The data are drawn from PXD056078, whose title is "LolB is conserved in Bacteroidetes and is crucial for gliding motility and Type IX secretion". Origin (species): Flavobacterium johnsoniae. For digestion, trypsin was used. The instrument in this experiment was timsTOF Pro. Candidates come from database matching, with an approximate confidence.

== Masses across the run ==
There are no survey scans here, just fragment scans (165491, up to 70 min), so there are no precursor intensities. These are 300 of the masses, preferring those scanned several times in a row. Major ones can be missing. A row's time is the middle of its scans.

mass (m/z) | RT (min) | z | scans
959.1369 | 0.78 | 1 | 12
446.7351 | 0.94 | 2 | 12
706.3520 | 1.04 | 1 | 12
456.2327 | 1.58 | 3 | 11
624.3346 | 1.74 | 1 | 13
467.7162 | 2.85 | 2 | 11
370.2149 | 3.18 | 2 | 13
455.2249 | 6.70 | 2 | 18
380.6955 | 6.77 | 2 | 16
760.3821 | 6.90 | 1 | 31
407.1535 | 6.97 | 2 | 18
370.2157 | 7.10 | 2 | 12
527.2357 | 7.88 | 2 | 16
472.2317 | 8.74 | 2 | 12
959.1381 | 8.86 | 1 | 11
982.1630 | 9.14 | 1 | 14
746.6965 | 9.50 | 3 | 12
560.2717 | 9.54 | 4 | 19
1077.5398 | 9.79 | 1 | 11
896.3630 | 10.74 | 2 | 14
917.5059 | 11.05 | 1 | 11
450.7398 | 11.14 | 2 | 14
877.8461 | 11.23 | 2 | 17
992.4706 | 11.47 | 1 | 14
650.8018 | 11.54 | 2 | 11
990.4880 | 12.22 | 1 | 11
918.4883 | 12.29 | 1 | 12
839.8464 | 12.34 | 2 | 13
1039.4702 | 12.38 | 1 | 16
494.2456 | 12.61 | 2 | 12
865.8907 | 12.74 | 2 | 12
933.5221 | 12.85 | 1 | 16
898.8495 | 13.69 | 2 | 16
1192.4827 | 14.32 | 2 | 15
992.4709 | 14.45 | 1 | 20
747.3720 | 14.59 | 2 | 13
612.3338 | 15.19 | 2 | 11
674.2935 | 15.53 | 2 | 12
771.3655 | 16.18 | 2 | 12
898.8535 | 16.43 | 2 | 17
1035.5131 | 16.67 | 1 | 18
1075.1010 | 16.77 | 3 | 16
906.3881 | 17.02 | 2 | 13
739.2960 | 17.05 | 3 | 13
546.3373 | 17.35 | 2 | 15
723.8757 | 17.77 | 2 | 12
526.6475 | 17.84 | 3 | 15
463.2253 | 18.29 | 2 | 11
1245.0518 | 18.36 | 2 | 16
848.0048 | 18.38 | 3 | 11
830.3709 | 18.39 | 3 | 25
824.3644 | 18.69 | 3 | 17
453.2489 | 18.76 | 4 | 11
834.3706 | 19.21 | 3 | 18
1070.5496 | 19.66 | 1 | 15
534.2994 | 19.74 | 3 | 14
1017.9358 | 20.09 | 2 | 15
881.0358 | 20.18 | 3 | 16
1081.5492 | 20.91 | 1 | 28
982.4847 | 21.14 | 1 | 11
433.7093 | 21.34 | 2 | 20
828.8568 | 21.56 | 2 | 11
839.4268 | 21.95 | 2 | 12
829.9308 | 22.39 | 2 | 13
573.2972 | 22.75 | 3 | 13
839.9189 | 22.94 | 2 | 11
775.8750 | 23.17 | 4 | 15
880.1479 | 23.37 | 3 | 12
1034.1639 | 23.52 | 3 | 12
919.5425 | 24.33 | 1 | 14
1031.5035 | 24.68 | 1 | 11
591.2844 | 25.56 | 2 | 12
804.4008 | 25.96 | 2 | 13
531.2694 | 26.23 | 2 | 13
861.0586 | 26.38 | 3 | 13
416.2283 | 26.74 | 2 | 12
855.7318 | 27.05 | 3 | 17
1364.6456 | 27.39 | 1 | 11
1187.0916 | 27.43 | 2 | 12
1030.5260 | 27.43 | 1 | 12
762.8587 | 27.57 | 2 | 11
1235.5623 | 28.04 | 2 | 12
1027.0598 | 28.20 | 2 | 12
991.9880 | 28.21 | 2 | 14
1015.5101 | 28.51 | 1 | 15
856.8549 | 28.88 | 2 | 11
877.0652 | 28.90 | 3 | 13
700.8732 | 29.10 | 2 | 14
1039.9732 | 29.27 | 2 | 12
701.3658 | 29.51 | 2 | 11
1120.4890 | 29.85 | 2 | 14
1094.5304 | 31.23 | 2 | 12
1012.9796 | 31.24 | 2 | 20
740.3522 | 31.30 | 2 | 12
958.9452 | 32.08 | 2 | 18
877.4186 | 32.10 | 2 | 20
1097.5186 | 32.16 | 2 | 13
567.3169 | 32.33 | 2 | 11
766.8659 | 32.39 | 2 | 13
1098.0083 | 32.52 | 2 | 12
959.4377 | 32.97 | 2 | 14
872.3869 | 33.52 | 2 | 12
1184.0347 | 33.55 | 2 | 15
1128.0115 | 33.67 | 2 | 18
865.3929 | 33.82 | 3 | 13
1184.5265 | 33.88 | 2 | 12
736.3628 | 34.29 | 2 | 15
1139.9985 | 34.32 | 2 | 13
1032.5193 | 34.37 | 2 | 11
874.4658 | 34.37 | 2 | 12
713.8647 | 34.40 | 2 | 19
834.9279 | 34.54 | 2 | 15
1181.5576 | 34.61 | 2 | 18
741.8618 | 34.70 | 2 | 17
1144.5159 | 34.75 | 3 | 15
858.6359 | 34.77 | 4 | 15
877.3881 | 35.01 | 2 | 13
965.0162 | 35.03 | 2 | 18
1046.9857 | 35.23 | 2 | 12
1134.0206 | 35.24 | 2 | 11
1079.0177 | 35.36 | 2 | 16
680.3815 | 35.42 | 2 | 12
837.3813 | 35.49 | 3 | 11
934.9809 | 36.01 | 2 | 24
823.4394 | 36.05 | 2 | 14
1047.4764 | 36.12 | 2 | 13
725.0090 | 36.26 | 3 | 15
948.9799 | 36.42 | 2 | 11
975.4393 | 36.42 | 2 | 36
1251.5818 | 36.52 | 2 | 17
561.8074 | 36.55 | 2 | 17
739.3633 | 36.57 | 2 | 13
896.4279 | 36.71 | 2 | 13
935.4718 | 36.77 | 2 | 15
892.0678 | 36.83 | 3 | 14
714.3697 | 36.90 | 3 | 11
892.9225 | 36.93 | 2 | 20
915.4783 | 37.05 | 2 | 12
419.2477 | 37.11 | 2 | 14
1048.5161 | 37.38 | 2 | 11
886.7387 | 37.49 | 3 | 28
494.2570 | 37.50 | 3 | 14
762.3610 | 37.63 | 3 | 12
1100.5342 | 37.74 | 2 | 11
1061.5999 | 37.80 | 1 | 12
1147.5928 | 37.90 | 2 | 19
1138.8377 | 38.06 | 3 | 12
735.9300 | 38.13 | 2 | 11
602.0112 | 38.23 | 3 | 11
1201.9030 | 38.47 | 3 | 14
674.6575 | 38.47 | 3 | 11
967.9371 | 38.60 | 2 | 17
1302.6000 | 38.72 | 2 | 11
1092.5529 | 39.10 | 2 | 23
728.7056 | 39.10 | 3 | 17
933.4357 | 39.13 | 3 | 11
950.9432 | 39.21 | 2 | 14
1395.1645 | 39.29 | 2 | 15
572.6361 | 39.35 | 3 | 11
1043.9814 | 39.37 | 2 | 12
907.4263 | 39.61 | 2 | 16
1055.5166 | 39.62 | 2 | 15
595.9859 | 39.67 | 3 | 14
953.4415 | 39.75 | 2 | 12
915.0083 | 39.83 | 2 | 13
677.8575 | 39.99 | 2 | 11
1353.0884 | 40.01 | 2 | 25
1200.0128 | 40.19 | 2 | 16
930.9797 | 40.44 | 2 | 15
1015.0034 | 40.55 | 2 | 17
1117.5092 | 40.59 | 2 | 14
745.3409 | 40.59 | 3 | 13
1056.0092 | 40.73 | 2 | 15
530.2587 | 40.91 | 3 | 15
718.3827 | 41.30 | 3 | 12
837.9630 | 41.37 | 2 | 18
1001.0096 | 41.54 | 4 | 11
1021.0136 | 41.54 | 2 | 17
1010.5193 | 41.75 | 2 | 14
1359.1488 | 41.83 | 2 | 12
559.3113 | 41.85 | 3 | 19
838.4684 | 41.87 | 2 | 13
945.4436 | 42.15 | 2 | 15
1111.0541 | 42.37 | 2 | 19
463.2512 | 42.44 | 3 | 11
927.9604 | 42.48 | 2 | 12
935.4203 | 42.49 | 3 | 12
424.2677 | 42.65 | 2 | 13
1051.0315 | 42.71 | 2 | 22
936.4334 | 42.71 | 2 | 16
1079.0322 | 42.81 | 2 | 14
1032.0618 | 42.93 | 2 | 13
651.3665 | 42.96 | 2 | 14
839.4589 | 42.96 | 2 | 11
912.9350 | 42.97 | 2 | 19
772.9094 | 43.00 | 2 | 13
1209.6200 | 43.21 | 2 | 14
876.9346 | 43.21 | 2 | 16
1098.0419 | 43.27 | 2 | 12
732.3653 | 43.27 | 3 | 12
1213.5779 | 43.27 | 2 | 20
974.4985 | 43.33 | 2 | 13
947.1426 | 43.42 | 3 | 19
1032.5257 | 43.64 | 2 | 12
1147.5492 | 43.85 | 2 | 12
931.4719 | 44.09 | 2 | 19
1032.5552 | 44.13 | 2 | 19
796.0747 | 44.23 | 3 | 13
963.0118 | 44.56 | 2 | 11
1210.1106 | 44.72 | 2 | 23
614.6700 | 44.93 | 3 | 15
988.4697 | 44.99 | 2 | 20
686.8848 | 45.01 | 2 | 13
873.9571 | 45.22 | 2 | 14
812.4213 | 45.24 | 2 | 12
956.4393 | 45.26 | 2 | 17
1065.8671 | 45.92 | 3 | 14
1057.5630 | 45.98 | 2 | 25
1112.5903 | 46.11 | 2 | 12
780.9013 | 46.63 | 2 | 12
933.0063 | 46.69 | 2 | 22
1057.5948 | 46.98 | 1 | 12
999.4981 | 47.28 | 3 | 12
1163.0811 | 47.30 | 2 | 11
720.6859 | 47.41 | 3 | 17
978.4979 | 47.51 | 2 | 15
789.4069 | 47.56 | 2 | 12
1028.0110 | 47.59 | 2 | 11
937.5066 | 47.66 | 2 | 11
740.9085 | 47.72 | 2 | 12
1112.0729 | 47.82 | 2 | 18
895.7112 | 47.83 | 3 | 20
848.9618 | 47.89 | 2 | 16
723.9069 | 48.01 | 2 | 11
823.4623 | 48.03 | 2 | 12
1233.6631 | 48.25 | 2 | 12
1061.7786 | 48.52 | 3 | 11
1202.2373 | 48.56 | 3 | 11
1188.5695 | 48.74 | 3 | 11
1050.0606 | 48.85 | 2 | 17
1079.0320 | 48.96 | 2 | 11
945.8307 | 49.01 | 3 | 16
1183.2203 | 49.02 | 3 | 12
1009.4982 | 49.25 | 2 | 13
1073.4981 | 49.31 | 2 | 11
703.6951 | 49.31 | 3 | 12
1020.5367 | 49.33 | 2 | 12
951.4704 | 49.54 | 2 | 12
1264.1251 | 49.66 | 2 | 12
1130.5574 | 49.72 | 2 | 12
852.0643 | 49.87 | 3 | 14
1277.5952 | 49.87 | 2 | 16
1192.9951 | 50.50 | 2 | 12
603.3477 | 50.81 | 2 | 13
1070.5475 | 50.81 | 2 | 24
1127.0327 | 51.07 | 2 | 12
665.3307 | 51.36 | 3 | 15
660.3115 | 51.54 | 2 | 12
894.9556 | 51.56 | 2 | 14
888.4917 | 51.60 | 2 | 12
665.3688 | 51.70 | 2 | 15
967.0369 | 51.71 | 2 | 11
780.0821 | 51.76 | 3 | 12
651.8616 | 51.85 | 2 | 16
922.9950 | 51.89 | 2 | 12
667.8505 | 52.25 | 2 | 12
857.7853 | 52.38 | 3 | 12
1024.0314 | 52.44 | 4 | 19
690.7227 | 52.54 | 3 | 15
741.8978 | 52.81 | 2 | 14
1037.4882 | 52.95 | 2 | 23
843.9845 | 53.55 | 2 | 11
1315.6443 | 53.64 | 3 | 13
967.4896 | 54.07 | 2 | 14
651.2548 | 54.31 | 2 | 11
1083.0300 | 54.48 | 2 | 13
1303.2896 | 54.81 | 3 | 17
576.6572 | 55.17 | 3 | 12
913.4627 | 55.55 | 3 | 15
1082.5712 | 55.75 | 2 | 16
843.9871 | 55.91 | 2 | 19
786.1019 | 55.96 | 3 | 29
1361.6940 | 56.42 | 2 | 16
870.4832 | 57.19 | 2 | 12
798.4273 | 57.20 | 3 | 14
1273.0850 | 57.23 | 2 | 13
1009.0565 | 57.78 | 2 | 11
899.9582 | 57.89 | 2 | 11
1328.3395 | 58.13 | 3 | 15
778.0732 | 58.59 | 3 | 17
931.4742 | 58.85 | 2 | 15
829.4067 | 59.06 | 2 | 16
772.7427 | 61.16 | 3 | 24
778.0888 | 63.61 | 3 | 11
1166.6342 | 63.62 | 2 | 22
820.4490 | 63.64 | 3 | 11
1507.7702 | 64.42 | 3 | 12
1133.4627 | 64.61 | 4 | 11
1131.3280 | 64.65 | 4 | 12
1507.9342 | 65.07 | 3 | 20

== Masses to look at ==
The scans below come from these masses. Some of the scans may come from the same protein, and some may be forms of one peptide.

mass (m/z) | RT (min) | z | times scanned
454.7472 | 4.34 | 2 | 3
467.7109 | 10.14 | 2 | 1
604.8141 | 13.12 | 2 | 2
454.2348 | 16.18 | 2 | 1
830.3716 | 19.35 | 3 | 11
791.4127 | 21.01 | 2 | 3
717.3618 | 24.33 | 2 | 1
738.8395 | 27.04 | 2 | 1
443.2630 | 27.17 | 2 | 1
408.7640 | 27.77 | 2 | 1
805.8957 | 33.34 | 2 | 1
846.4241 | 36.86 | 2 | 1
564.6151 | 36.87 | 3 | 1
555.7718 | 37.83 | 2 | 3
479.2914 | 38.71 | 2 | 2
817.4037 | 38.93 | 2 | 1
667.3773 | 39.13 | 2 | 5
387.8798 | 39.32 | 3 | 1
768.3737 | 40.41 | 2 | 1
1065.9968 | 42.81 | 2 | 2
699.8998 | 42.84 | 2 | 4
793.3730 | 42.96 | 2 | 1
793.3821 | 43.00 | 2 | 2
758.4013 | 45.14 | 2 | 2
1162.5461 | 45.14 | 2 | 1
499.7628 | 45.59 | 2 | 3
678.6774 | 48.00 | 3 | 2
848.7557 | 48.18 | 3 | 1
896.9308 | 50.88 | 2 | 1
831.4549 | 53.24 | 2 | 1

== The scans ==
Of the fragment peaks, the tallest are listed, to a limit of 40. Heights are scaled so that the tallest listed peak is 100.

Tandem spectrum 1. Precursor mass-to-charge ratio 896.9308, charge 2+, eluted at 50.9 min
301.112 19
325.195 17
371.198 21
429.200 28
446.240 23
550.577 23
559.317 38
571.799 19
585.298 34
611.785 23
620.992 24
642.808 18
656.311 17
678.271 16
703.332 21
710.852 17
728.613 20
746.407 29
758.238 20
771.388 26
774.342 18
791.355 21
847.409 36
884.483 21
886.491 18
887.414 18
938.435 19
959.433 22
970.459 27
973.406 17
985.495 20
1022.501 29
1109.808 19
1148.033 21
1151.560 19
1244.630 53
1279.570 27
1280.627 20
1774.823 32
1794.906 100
Assignment: ADNFTEIEQWLNGQK
Confidence: probable, 90%
Alternative assignments: none close
From: DNA-binding transcriptional regulator, LysR family (SAMN05444388_10954, A0A1M5RXY0)
Fragment matches: y4 at 446.240, y5 at 559.317, y10 at 1244.630, b3 at 301.112, b6 at 678.271, b7 at 791.355, b7-NH3 at 774.342

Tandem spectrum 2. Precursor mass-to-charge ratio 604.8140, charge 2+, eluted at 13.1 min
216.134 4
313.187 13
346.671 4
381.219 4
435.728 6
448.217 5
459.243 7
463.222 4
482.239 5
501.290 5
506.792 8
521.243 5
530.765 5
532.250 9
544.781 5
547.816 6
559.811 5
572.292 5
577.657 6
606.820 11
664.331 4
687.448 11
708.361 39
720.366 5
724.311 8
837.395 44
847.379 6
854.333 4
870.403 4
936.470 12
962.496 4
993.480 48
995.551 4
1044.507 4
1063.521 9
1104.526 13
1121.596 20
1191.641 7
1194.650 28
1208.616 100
Assignment: SKGVEPTEYAK
Confidence: secure, 99%
Alternative assignments: none close
From: DNA-binding transcriptional regulator, LysR family (SAMN05444388_10954, A0A1M5RXY0)
Fragment matches: y3 at 381.219, y6 at 708.361, y7 at 837.395, y8 at 936.470, y9 at 993.480, y10 at 1121.596, b2 at 216.134, b10-H2O at 1044.507, precursor at 1208.616

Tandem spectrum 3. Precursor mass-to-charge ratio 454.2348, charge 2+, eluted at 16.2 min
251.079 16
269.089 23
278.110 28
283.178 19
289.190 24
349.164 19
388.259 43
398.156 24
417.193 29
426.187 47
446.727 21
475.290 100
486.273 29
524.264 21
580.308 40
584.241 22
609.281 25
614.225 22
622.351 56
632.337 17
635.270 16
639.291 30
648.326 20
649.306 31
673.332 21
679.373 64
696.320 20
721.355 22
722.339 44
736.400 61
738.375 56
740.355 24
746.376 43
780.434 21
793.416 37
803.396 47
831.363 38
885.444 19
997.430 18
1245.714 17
Assignment: NGNFSVAAK
Confidence: secure, 99%
Alternative assignments: none close
From: DNA-binding transcriptional regulator, LysR family (SAMN05444388_10954, A0A1M5RXY0)
Fragment matches: y3 at 289.190, y4 at 388.259, y5 at 475.290, y6 at 622.351, y7 at 736.400, y8 at 793.416, b3-NH3 at 269.089

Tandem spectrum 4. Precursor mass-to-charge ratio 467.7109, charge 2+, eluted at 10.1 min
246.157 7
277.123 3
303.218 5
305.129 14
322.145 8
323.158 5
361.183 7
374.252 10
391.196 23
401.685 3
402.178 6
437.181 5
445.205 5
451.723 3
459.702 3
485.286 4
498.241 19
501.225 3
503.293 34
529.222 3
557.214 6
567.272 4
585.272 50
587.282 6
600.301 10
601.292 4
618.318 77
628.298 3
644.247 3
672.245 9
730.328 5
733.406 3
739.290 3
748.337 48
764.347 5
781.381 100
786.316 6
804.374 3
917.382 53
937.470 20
Assignment: WYSHDAR
Confidence: secure, 99%
Alternative assignments: none close
From: DNA-binding transcriptional regulator, LysR family (SAMN05444388_10954, A0A1M5RXY0)
Fragment matches: y2 at 246.157, y3 at 361.183, y4 at 498.241, y5 at 585.272, y6 at 748.337, b3 at 437.181, y6-H2O at 730.328

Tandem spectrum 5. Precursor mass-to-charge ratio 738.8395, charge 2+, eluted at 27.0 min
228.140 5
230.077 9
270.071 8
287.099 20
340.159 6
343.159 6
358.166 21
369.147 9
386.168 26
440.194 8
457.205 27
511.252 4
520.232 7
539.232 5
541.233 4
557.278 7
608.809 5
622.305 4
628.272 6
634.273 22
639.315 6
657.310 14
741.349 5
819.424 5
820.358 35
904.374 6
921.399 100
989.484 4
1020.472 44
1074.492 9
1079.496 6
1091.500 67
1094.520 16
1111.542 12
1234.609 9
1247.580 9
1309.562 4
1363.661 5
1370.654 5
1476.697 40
Assignment: NDGVAVTWNC(+57.02)NAR
Confidence: secure, 99%
Alternative assignments: none close
From: DNA-binding transcriptional regulator, LysR family (SAMN05444388_10954, A0A1M5RXY0)
Fragment matches: y4 at 520.232, y5 at 634.273, y6 at 820.358, y7 at 921.399, y8 at 1020.472, y9 at 1091.500, y11 at 1247.580, b2 at 230.077, b3 at 287.099, b4 at 386.168, b5 at 457.205, y7-NH3 at 904.374, y9-NH3 at 1074.492, b3-NH3 at 270.071, b4-NH3 at 369.147, b7-H2O at 639.315, internal DGVA at 343.159

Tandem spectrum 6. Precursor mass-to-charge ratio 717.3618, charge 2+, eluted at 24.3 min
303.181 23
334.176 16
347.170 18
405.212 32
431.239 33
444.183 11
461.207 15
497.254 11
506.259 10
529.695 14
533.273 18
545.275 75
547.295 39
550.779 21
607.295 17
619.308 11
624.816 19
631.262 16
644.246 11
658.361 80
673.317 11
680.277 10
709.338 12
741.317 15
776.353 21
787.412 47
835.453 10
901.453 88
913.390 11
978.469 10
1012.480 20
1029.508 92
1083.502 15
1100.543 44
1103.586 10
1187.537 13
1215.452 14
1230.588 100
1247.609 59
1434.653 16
Assignment: SVFAQNEINQGAR
Confidence: secure, 99%
Alternative assignments: none close
From: Starch-binding associating with outer membrane (SAMN05444388_11244, A0A1M5TV85)
Fragment matches: y3 at 303.181, y4 at 431.239, y5 at 545.275, y6 at 658.361, y7 at 787.412, y8 at 901.453, y9 at 1029.508, y10 at 1100.543, y10^2 at 550.779, y11 at 1247.609, b3 at 334.176, b4 at 405.212, b5 at 533.273, b7 at 776.353, y9-NH3 at 1012.480, y9-H2O^2 at 506.259, y10-NH3 at 1083.502, y11-NH3 at 1230.588, internal FAQ at 347.170

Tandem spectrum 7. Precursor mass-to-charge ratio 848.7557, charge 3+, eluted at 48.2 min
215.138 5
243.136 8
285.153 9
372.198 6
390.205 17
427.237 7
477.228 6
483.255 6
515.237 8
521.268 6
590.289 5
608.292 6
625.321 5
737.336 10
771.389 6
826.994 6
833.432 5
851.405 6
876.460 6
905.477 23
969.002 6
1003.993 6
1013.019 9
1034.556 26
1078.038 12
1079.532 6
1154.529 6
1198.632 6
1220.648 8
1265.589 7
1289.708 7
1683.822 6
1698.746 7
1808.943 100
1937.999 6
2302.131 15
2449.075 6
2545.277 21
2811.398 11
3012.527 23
Assignment: ELFMSQPAVSQQISMLEAHVGNK
Confidence: probable, 90%
Alternative assignments: none close
From: DNA-binding transcriptional regulator, LysR family (SAMN05444388_10954, A0A1M5RXY0)
Fragment matches: y11 at 1198.632, y14^2 at 771.389, y17 at 1808.943, y18^2 at 969.002, y20^2 at 1078.038, y21 at 2302.131, b2 at 243.136, b3 at 390.205, y19-NH3^2 at 1003.993, b3-H2O at 372.198, a2 at 215.138, internal PAVSQ at 483.255

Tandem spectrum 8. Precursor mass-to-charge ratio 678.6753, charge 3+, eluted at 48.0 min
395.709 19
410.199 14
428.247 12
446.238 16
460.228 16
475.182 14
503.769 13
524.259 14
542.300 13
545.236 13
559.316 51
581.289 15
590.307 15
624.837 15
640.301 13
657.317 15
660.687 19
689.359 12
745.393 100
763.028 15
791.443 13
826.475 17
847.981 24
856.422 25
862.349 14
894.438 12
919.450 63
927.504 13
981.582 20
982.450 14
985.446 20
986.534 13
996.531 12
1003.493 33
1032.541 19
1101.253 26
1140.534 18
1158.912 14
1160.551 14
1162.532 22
Assignment: LKADNFTEIEQWLNGQK
Confidence: probable, 90%
Alternative assignments: none close
From: DNA-binding transcriptional regulator, LysR family (SAMN05444388_10954, A0A1M5RXY0)
Fragment matches: y4 at 446.238, y5 at 559.316, y6 at 745.393, b4 at 428.247, b5 at 542.300, b6 at 689.359, b7^2 at 395.709, b8 at 919.450, b8^2 at 460.228, b9 at 1032.541, b10^2 at 581.289, y7-NH3 at 856.422

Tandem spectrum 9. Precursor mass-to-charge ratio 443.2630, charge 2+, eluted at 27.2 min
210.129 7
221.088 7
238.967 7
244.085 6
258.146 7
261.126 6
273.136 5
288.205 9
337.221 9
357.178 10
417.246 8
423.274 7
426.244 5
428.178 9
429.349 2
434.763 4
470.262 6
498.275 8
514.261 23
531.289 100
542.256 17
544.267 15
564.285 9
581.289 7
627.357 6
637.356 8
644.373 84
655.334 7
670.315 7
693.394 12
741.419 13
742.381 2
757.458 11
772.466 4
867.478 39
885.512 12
Assignment: QLLNEIR
Confidence: secure, 99%
Alternative assignments: none close
From: TIGR00341 family protein (Fjoh_4404, A5FBK6)
Fragment matches: y2 at 288.205, y3 at 417.246, y4 at 531.289, y5 at 644.373, y6 at 757.458, y4-NH3 at 514.261, b3-H2O at 337.221, b5-NH3 at 581.289, b6-H2O at 693.394, precursor at 885.512, internal LNE at 357.178, internal LLNE at 470.262

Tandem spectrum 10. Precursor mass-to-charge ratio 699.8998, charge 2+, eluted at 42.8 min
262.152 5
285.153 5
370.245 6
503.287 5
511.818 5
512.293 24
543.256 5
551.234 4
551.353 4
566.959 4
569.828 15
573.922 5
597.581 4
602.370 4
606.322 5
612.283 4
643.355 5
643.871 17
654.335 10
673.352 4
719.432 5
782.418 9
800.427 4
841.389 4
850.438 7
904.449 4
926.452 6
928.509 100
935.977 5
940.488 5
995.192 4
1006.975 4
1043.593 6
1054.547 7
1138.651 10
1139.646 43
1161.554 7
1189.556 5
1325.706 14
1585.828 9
Assignment: IFPIPQTVIDQK
Confidence: probable, 90%
Alternative assignments: none close
From: Starch-binding associating with outer membrane (SAMN05444388_11244, A0A1M5TV85)
Fragment matches: y4 at 503.287, y8 at 928.509, y10 at 1138.651, y10^2 at 569.828, y11^2 at 643.355, y9-H2O^2 at 512.293

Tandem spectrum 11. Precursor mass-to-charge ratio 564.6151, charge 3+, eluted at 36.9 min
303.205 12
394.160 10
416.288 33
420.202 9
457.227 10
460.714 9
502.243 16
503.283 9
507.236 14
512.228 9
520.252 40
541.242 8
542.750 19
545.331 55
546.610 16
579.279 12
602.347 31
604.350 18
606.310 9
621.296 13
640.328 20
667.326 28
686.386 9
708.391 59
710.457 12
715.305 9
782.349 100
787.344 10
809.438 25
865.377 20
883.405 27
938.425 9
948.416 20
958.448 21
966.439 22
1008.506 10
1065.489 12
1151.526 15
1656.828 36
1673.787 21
Assignment: RFDTFDTTYEIVGK
Confidence: secure, 99%
Alternative assignments: none close
From: DNA-binding transcriptional regulator, LysR family (SAMN05444388_10954, A0A1M5RXY0)
Fragment matches: y3 at 303.205, y4 at 416.288, y5 at 545.331, y6 at 708.391, y7 at 809.438, b4 at 520.252, b5 at 667.326, b6 at 782.349, b7 at 883.405, y9-NH3 at 1008.506, b4-H2O at 502.243, b7-H2O at 865.377, b8-H2O at 966.439, internal TYE at 394.160

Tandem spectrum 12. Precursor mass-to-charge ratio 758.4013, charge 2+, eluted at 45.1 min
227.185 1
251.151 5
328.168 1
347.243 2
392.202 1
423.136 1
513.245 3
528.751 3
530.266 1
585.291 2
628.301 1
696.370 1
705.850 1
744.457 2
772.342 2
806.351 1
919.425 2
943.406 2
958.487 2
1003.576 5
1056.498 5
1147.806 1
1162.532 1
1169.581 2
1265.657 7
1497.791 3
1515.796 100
Assignment: HLFDC(+57.02)VGNLLISK
Confidence: secure, 99%
Alternative assignments: none close
From: DNA-binding transcriptional regulator, LysR family (SAMN05444388_10954, A0A1M5RXY0)
Fragment matches: y7 at 744.457, y9 at 1003.576, y11 at 1265.657, b2 at 251.151, b4 at 513.245, b6 at 772.342, b8 at 943.406, b9 at 1056.498, b9^2 at 528.751, b10 at 1169.581, b10^2 at 585.291, precursor at 1515.796, internal FDC(+57.02) at 423.136

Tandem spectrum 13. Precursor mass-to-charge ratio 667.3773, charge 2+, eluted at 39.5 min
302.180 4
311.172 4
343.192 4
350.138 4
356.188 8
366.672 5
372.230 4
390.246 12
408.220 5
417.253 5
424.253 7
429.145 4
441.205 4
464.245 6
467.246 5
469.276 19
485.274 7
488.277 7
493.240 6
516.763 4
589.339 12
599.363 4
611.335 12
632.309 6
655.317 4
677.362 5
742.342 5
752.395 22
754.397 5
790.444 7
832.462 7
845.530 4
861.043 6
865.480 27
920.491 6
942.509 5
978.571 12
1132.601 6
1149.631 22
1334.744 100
Assignment: AIGNLLYSQLNK
Confidence: secure, 99%
Alternative assignments: none close
From: GDSL-like Lipase/Acylhydrolase family protein (SAMN05444388_103231, A0A1M5KVJ9)
Fragment matches: y5 at 589.339, y6 at 752.395, y7 at 865.480, y8 at 978.571, y10 at 1149.631, b4 at 356.188, b5 at 469.276, b8 at 832.462, y4-NH3 at 485.274, y10-NH3 at 1132.601, b9-H2O at 942.509

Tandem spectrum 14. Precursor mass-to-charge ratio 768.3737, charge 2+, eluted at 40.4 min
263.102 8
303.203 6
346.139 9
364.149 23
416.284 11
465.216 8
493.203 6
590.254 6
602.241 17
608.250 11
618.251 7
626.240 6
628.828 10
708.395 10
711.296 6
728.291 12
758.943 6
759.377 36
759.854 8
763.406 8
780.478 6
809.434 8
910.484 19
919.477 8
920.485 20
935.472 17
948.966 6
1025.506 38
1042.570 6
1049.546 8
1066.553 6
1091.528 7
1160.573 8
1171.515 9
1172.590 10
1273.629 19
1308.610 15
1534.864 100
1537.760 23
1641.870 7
Against scan 11, the neutral mass is about 156.09 Da lighter. Shared peaks include scan 11's y3, y4, y6 and y7.
Assignment: FDTFDTTYEIVGK
Confidence: secure, 99%
Alternative assignments: none close
From: DNA-binding transcriptional regulator, LysR family (SAMN05444388_10954, A0A1M5RXY0)
Fragment matches: y3 at 303.203, y4 at 416.284, y6 at 708.395, y7 at 809.434, y8 at 910.484, y9 at 1025.506, y10 at 1172.590, y11 at 1273.629, b2 at 263.102, b3 at 364.149, b5 at 626.240, b3-H2O at 346.139, b4-H2O at 493.203, precursor-NH3^2 at 759.854

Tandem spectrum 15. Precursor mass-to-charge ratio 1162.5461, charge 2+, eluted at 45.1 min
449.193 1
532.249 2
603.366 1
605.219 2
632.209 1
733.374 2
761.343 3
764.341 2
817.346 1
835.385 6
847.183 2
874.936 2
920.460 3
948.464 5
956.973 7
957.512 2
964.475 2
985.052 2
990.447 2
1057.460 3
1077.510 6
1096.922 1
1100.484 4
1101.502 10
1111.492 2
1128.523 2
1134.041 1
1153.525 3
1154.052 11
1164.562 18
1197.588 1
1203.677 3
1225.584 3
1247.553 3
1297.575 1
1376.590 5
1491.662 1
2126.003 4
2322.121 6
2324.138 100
Assignment: IVYDASEGIEFPSETFDNYK
Confidence: uncertain, 60%
Alternative assignments: something unlisted, uncertain, 40%
From: GDSL-like Lipase/Acylhydrolase family protein (SAMN05444388_103231, A0A1M5KVJ9), if the peptide is right
Fragment matches: y9 at 1100.484, y10 at 1247.553, y11 at 1376.590, b8 at 835.385, b9 at 948.464, b10 at 1077.510, precursor-H2O^2 at 1153.525

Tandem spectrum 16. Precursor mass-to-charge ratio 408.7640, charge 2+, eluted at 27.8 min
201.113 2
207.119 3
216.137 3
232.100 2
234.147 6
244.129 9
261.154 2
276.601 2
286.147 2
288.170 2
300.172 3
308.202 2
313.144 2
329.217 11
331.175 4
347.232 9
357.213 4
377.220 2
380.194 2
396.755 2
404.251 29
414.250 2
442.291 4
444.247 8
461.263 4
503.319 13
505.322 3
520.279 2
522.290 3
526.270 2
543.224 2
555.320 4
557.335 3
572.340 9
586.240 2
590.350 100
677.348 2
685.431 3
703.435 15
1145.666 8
Assignment: LISVGISK
Confidence: secure, 99%
Alternative assignments: none close
From: DNA-binding transcriptional regulator, LysR family (SAMN05444388_10954, A0A1M5RXY0)
Fragment matches: y2 at 234.147, y3 at 347.232, y4 at 404.251, y5 at 503.319, y6 at 590.350, y7 at 703.435, y2-H2O at 216.137, y3-H2O at 329.217, y6-H2O at 572.340, y7-H2O at 685.431, internal SVG at 244.129, internal ISVG at 357.213

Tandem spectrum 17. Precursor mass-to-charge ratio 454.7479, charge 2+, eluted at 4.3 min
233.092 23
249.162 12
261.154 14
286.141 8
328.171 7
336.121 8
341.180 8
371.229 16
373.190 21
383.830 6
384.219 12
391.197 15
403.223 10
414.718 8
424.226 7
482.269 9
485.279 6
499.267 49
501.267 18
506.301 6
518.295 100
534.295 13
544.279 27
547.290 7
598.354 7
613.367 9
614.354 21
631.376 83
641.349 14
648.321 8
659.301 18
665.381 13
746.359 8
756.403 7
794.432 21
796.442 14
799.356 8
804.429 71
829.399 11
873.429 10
Assignment: NYIKENK
Confidence: probable, 95%
Alternative assignments: none close
From: DNA-binding transcriptional regulator, LysR family (SAMN05444388_10954, A0A1M5RXY0)
Fragment matches: y2 at 261.154, y4 at 518.295, y5 at 631.376, y6 at 794.432, b3 at 391.197, y4-NH3 at 501.267, y5-H2O at 613.367, y5-NH3 at 614.354, b3-H2O at 373.190, internal IKE at 371.229, internal YIKE at 534.295

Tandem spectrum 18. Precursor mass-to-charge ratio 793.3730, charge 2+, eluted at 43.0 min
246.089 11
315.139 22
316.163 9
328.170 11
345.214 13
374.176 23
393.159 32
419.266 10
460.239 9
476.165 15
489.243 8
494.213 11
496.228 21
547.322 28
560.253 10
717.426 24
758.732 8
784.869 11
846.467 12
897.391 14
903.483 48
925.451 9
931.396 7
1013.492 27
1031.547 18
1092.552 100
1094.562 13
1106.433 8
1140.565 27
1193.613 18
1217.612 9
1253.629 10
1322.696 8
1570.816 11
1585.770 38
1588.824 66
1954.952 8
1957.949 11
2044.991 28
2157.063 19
Assignment: MNFTPSLTFSDPTK
Confidence: probable, 90%
Alternative assignments: none close
From: Starch-binding associating with outer membrane (SAMN05444388_11244, A0A1M5TV85)
Fragment matches: y3 at 345.214, y4 at 460.239, y10 at 1092.552, y11 at 1193.613, b2 at 246.089, b3 at 393.159, b4 at 494.213, y9-H2O^2 at 489.243, precursor-NH3^2 at 784.869

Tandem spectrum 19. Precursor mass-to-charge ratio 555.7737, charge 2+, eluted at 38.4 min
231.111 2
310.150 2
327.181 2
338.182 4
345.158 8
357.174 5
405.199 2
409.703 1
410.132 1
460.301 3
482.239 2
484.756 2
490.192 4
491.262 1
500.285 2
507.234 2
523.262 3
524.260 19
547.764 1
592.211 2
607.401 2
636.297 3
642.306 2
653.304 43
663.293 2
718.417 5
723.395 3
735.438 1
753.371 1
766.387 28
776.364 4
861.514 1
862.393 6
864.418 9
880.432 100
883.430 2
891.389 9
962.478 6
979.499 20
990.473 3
Assignment: MVNLEWYR
Confidence: secure, 99%
Alternative assignments: none close
From: DNA-binding transcriptional regulator, LysR family (SAMN05444388_10954, A0A1M5RXY0)
Fragment matches: y2 at 338.182, y3 at 524.260, y4 at 653.304, y5 at 766.387, y6 at 880.432, y7 at 979.499, b3 at 345.158, y3-NH3 at 507.234, y7-NH3 at 962.478, internal NLE at 357.174

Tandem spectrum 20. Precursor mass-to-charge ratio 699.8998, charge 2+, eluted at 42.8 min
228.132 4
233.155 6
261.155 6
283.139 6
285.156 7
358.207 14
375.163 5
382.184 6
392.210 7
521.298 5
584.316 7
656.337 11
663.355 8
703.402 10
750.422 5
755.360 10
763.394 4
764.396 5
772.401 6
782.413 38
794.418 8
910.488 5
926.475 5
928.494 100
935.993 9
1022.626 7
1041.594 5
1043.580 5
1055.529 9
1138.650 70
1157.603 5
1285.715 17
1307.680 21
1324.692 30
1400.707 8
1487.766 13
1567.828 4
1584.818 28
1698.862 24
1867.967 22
Assignment: IFPIPQTVIDQK
Confidence: probable, 90%
Alternative assignments: none close
From: Starch-binding associating with outer membrane (SAMN05444388_11244, A0A1M5TV85)
Fragment matches: y6 at 703.402, y8 at 928.494, y9 at 1041.594, y9^2 at 521.298, y10 at 1138.650, y11 at 1285.715, b2 at 261.155, b3 at 358.207, y8-H2O at 910.488
Apparently also in the isolation window: NLGINPYPANLFPVNHTSK, 3+, precursor 699.37. Ions: b2 at 228.132, b3 at 285.156, b7 at 772.401, y7 at 782.413, y12 at 1324.692, y13 at 1487.766, y14 at 1584.818, y15 at 1698.862

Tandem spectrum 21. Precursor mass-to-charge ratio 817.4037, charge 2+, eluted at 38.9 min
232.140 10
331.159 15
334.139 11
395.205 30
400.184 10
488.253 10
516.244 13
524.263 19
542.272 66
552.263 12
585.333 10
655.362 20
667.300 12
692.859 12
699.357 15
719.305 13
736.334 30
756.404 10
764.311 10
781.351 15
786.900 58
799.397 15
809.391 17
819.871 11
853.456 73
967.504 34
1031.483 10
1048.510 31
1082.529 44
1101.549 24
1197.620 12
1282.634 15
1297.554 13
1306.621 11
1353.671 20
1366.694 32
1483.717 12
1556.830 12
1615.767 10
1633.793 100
Assignment: YSTSLDNPTLFYGR
Confidence: secure, 99%
Alternative assignments: none close
From: GDSL-like Lipase/Acylhydrolase family protein (SAMN05444388_103231, A0A1M5KVJ9)
Fragment matches: y2 at 232.140, y3 at 395.205, y4 at 542.272, y5 at 655.362, y6 at 756.404, y7 at 853.456, y8 at 967.504, y9 at 1082.529, y11 at 1282.634, b5 at 552.263, b6 at 667.300, b7 at 781.351, y4-H2O at 524.263, b3-H2O at 334.139, b7-NH3 at 764.311, precursor at 1633.793

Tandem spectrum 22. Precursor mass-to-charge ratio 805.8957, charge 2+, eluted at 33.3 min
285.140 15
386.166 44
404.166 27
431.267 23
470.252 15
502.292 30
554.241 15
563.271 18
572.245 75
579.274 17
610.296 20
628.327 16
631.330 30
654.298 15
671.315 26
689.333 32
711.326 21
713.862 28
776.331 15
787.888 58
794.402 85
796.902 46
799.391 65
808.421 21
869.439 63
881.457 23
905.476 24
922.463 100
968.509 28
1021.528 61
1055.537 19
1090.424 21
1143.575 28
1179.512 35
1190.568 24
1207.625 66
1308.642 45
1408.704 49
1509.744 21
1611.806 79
Assignment: SNTTWVQYEAGLNK
Confidence: secure, 99%
Alternative assignments: none close
From: GDSL-like Lipase/Acylhydrolase family protein (SAMN05444388_103231, A0A1M5KVJ9)
Fragment matches: y4 at 431.267, y5 at 502.292, y6 at 631.330, y7 at 794.402, y8 at 922.463, y9 at 1021.528, y10 at 1207.625, y11 at 1308.642, b6 at 689.333, y10-NH3 at 1190.568, b4-H2O at 386.166, b5-H2O at 572.245, b6-H2O at 671.315, precursor-H2O^2 at 796.902

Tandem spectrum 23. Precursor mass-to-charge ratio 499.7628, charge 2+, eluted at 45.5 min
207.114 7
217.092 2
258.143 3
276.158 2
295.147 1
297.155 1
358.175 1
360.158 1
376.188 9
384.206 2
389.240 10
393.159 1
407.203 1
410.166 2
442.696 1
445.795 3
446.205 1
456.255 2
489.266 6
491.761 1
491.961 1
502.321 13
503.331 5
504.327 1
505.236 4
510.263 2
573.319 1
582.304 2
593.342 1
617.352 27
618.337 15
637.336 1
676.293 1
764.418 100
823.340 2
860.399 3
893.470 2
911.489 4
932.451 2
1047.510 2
Assignment: SFFDIIEK
Confidence: secure, 99%
Alternative assignments: none close
From: DNA-binding transcriptional regulator, LysR family (SAMN05444388_10954, A0A1M5RXY0)
Fragment matches: y2 at 276.158, y3 at 389.240, y4 at 502.321, y5 at 617.352, y6 at 764.418, y7 at 911.489, y7^2 at 456.255, y2-H2O at 258.143, y7-H2O at 893.470, a2 at 207.114, internal FF at 295.147, internal FDI at 376.188

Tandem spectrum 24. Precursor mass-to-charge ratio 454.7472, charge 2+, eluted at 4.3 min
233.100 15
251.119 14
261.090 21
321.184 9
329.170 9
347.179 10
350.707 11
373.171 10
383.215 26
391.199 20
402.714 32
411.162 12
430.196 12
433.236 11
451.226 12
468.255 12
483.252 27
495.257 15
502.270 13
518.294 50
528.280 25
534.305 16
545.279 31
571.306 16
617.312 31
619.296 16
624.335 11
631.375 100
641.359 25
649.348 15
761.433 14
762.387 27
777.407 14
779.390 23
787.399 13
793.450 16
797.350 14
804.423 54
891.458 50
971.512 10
Same precursor as scan 17 and at about the same time. Shared peaks include that scan's b3, y4 and y5.
Assignment: NYIKENK
Confidence: probable, 85%
Alternative assignments: something unlisted, outside chance, 15%
From: DNA-binding transcriptional regulator, LysR family (SAMN05444388_10954, A0A1M5RXY0)
Fragment matches: y4 at 518.294, y5 at 631.375, b3 at 391.199, b6 at 762.387, y3-NH3 at 373.171, y6-NH3 at 777.407, b2-NH3 at 261.090, b4-NH3 at 502.270

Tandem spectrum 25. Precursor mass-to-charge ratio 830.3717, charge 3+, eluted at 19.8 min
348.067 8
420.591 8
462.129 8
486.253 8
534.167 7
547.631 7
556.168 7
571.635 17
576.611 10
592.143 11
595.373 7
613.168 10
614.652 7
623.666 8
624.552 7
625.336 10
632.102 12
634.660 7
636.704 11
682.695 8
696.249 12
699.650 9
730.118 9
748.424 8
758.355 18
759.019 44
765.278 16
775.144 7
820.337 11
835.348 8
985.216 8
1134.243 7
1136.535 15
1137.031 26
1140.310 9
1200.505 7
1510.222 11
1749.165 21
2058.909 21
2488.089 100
Assignment: not identified

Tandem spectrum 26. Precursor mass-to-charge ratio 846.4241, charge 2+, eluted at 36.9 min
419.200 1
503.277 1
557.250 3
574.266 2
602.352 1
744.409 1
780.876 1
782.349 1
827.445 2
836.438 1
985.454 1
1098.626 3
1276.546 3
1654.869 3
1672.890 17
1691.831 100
Assignment: RFDTFDTTYEIVGK
Confidence: probable, 90%
Alternative assignments: none close
From: DNA-binding transcriptional regulator, LysR family (SAMN05444388_10954, A0A1M5RXY0)
Fragment matches: b3 at 419.200, b6 at 782.349, b9^2 at 574.266, b10 at 1276.546, precursor at 1691.831

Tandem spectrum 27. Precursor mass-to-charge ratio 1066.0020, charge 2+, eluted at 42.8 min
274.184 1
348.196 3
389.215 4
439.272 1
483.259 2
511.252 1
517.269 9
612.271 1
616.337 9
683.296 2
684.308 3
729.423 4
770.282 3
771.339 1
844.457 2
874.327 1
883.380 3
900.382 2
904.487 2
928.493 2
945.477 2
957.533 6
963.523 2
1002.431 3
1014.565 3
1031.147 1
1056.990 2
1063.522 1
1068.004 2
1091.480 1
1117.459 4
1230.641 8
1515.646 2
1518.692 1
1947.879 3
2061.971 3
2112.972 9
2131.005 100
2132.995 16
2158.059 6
Assignment: IAYYGDSMTDGDLIVQDVR
Confidence: secure, 99%
Alternative assignments: none close
From: GDSL-like Lipase/Acylhydrolase family protein (SAMN05444388_103231, A0A1M5KVJ9)
Fragment matches: y2 at 274.184, y3 at 389.215, y4 at 517.269, y5 at 616.337, y6 at 729.423, y8 at 957.533, y9 at 1014.565, y11 at 1230.641, b3 at 348.196, b4 at 511.252, b6 at 683.296, b9 at 1002.431, b10 at 1117.459, b14 at 1515.646, b8-H2O at 883.380, a4 at 483.259, precursor-H2O^2 at 1056.990, precursor at 2131.005

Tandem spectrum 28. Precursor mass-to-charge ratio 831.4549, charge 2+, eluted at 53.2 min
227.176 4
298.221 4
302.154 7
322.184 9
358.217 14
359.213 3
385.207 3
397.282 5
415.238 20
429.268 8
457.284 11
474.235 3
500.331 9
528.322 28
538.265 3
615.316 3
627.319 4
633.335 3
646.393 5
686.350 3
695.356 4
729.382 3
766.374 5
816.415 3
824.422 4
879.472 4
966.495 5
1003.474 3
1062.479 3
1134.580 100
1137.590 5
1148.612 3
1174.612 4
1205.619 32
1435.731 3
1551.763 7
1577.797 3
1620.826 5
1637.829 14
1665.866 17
Assignment: LIMVAPASLDITDFR
Confidence: secure, 99%
Alternative assignments: none close
From: DNA-binding transcriptional regulator, LysR family (SAMN05444388_10954, A0A1M5RXY0)
Fragment matches: y2 at 322.184, y4 at 538.265, y6 at 766.374, y8 at 966.495, y10 at 1134.580, y11 at 1205.619, y13 at 1435.731, b2 at 227.176, b3 at 358.217, b4 at 457.284, b5 at 528.322, y5-H2O at 633.335, a5 at 500.331, internal MVA at 302.154, internal IMVA at 415.238

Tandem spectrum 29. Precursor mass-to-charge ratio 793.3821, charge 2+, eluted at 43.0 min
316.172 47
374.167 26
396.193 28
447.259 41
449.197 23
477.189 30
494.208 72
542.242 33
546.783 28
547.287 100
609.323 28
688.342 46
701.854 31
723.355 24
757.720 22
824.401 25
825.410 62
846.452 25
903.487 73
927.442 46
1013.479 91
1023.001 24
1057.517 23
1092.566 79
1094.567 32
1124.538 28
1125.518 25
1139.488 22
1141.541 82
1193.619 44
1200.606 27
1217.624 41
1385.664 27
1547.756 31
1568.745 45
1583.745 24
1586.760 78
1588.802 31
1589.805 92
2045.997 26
Same precursor as scan 18 and at about the same time. Shared peaks include scan 18's b4, y10 and y11.
Assignment: MNFTPSLTFSDPTK
Confidence: uncertain, 60%
Alternative assignments: something unlisted, uncertain, 40%
From: Starch-binding associating with outer membrane (SAMN05444388_11244, A0A1M5TV85), if the peptide is right
Fragment matches: y10 at 1092.566, y10^2 at 546.783, y11 at 1193.619, b4 at 494.208, b4-NH3 at 477.189

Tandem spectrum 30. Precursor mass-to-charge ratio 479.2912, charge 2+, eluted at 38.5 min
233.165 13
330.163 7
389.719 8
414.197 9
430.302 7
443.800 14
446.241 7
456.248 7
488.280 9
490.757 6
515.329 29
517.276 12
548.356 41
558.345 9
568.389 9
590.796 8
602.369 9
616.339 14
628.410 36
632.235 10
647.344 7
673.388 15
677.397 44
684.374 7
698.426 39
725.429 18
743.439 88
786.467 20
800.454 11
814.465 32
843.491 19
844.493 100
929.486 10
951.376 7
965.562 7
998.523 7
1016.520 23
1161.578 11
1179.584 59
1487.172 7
Assignment: ITDILNLR
Confidence: secure, 99%
Alternative assignments: none close
From: TIGR00341 family protein (Fjoh_4404, A5FBK6)
Fragment matches: y4 at 515.329, y5 at 628.410, y6 at 743.439, y7 at 844.493, b3 at 330.163, y6-H2O at 725.429

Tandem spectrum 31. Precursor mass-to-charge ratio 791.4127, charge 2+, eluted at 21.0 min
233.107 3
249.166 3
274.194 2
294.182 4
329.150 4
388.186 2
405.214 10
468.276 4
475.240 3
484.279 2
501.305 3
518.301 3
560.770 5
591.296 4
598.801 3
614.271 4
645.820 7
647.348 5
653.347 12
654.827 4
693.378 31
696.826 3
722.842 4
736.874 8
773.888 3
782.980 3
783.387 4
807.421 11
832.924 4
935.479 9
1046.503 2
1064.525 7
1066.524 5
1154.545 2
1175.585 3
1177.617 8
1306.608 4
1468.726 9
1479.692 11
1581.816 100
Assignment: LYQLEQNPQGHVR
Confidence: secure, 99%
Alternative assignments: none close
From: GDSL-like Lipase/Acylhydrolase family protein (SAMN05444388_103231, A0A1M5KVJ9)
Fragment matches: y4 at 468.276, y6 at 693.378, y7 at 807.421, y8 at 935.479, y9 at 1064.525, y10 at 1177.617, y11^2 at 653.347, y12 at 1468.726, b3 at 405.214, b4 at 518.301, b5 at 647.348, b11^2 at 654.827, y9-H2O at 1046.503, b3-NH3 at 388.186, b10-NH3 at 1154.545, b11-H2O^2 at 645.820, precursor at 1581.816

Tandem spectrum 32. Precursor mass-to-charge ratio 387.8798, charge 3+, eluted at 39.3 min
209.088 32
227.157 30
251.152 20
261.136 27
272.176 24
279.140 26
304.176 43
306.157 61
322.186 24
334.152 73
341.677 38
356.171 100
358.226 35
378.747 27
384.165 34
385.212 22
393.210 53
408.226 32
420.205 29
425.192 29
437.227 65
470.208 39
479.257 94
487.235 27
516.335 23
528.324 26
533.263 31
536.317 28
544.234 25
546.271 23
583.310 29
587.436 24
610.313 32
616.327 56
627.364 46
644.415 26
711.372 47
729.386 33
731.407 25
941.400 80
Assignment: VFWLHAFNK
Confidence: probable, 90%
Alternative assignments: none close
From: DNA-binding transcriptional regulator, LysR family (SAMN05444388_10954, A0A1M5RXY0)
Fragment matches: y3 at 408.226, y4 at 479.257, y5 at 616.327

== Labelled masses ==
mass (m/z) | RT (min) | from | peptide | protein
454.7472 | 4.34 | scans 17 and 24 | NYIKENK | DNA-binding transcriptional regulator, LysR family (A0A1M5RXY0)
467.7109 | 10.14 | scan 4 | WYSHDAR | DNA-binding transcriptional regulator, LysR family (A0A1M5RXY0)
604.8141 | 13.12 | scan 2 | SKGVEPTEYAK | DNA-binding transcriptional regulator, LysR family (A0A1M5RXY0)
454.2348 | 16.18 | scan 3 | NGNFSVAAK | DNA-binding transcriptional regulator, LysR family (A0A1M5RXY0)
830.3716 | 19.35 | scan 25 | unknown | -
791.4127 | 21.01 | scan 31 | LYQLEQNPQGHVR | GDSL-like Lipase/Acylhydrolase family protein (A0A1M5KVJ9)
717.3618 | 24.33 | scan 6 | SVFAQNEINQGAR | Starch-binding associating with outer membrane (A0A1M5TV85)
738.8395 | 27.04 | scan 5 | NDGVAVTWNC(+57.02)NAR | DNA-binding transcriptional regulator, LysR family (A0A1M5RXY0)
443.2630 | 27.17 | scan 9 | QLLNEIR | TIGR00341 family protein (A5FBK6)
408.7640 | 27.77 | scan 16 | LISVGISK | DNA-binding transcriptional regulator, LysR family (A0A1M5RXY0)
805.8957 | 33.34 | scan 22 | SNTTWVQYEAGLNK | GDSL-like Lipase/Acylhydrolase family protein (A0A1M5KVJ9)
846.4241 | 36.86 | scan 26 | RFDTFDTTYEIVGK | DNA-binding transcriptional regulator, LysR family (A0A1M5RXY0)
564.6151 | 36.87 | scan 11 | RFDTFDTTYEIVGK | DNA-binding transcriptional regulator, LysR family (A0A1M5RXY0)
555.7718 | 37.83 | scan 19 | MVNLEWYR | DNA-binding transcriptional regulator, LysR family (A0A1M5RXY0)
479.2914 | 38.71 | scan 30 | ITDILNLR | TIGR00341 family protein (A5FBK6)
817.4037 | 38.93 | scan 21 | YSTSLDNPTLFYGR | GDSL-like Lipase/Acylhydrolase family protein (A0A1M5KVJ9)
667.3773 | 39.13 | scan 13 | AIGNLLYSQLNK | GDSL-like Lipase/Acylhydrolase family protein (A0A1M5KVJ9)
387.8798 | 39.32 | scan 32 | VFWLHAFNK | DNA-binding transcriptional regulator, LysR family (A0A1M5RXY0)
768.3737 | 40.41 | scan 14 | FDTFDTTYEIVGK | DNA-binding transcriptional regulator, LysR family (A0A1M5RXY0)
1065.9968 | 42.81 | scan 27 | IAYYGDSMTDGDLIVQDVR | GDSL-like Lipase/Acylhydrolase family protein (A0A1M5KVJ9)
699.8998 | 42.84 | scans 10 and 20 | IFPIPQTVIDQK | Starch-binding associating with outer membrane (A0A1M5TV85)
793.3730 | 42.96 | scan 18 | MNFTPSLTFSDPTK | Starch-binding associating with outer membrane (A0A1M5TV85)
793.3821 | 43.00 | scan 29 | MNFTPSLTFSDPTK (uncertain) | Starch-binding associating with outer membrane (A0A1M5TV85), if the peptide is right
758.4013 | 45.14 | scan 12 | HLFDC(+57.02)VGNLLISK | DNA-binding transcriptional regulator, LysR family (A0A1M5RXY0)
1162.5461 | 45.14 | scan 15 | IVYDASEGIEFPSETFDNYK (uncertain) | GDSL-like Lipase/Acylhydrolase family protein (A0A1M5KVJ9), if the peptide is right
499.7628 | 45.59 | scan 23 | SFFDIIEK | DNA-binding transcriptional regulator, LysR family (A0A1M5RXY0)
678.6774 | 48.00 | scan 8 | LKADNFTEIEQWLNGQK | DNA-binding transcriptional regulator, LysR family (A0A1M5RXY0)
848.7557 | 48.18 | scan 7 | ELFMSQPAVSQQISMLEAHVGNK | DNA-binding transcriptional regulator, LysR family (A0A1M5RXY0)
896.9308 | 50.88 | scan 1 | ADNFTEIEQWLNGQK | DNA-binding transcriptional regulator, LysR family (A0A1M5RXY0)
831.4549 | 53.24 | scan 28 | LIMVAPASLDITDFR | DNA-binding transcriptional regulator, LysR family (A0A1M5RXY0)

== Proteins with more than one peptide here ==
- Scans 1, 2, 3, 4, 5, 7, 8, 11, 12, 14, 16, 17, 19, 23, 24, 26, 28 and 32: 16 peptides of DNA-binding transcriptional regulator, LysR family (SAMN05444388_10954, A0A1M5RXY0). These scans cover residues 1-8, 16-47, 53-63, 93-113, 144-157, 160-174, 177-200, 206-214, 238-257 and 284-291 of its 301 residues.
- Scans 6, 10, 18 and 20: 3 peptides of Starch-binding associating with outer membrane (SAMN05444388_11244, A0A1M5TV85). These scans cover residues 425-451 and 568-579 of its 588 residues. Scan 29 may belong here too.
- Scans 9 and 30: 2 peptides of TIGR00341 family protein (Fjoh_4404, A5FBK6). These scans cover residues 4-11 and 366-372 of its 436 residues.
- Scans 13, 21, 22, 27 and 31: 5 peptides of GDSL-like Lipase/Acylhydrolase family protein (SAMN05444388_103231, A0A1M5KVJ9). These scans cover residues 105-136, 200-227 and 441-452 of its 490 residues. Scan 15 may belong here too.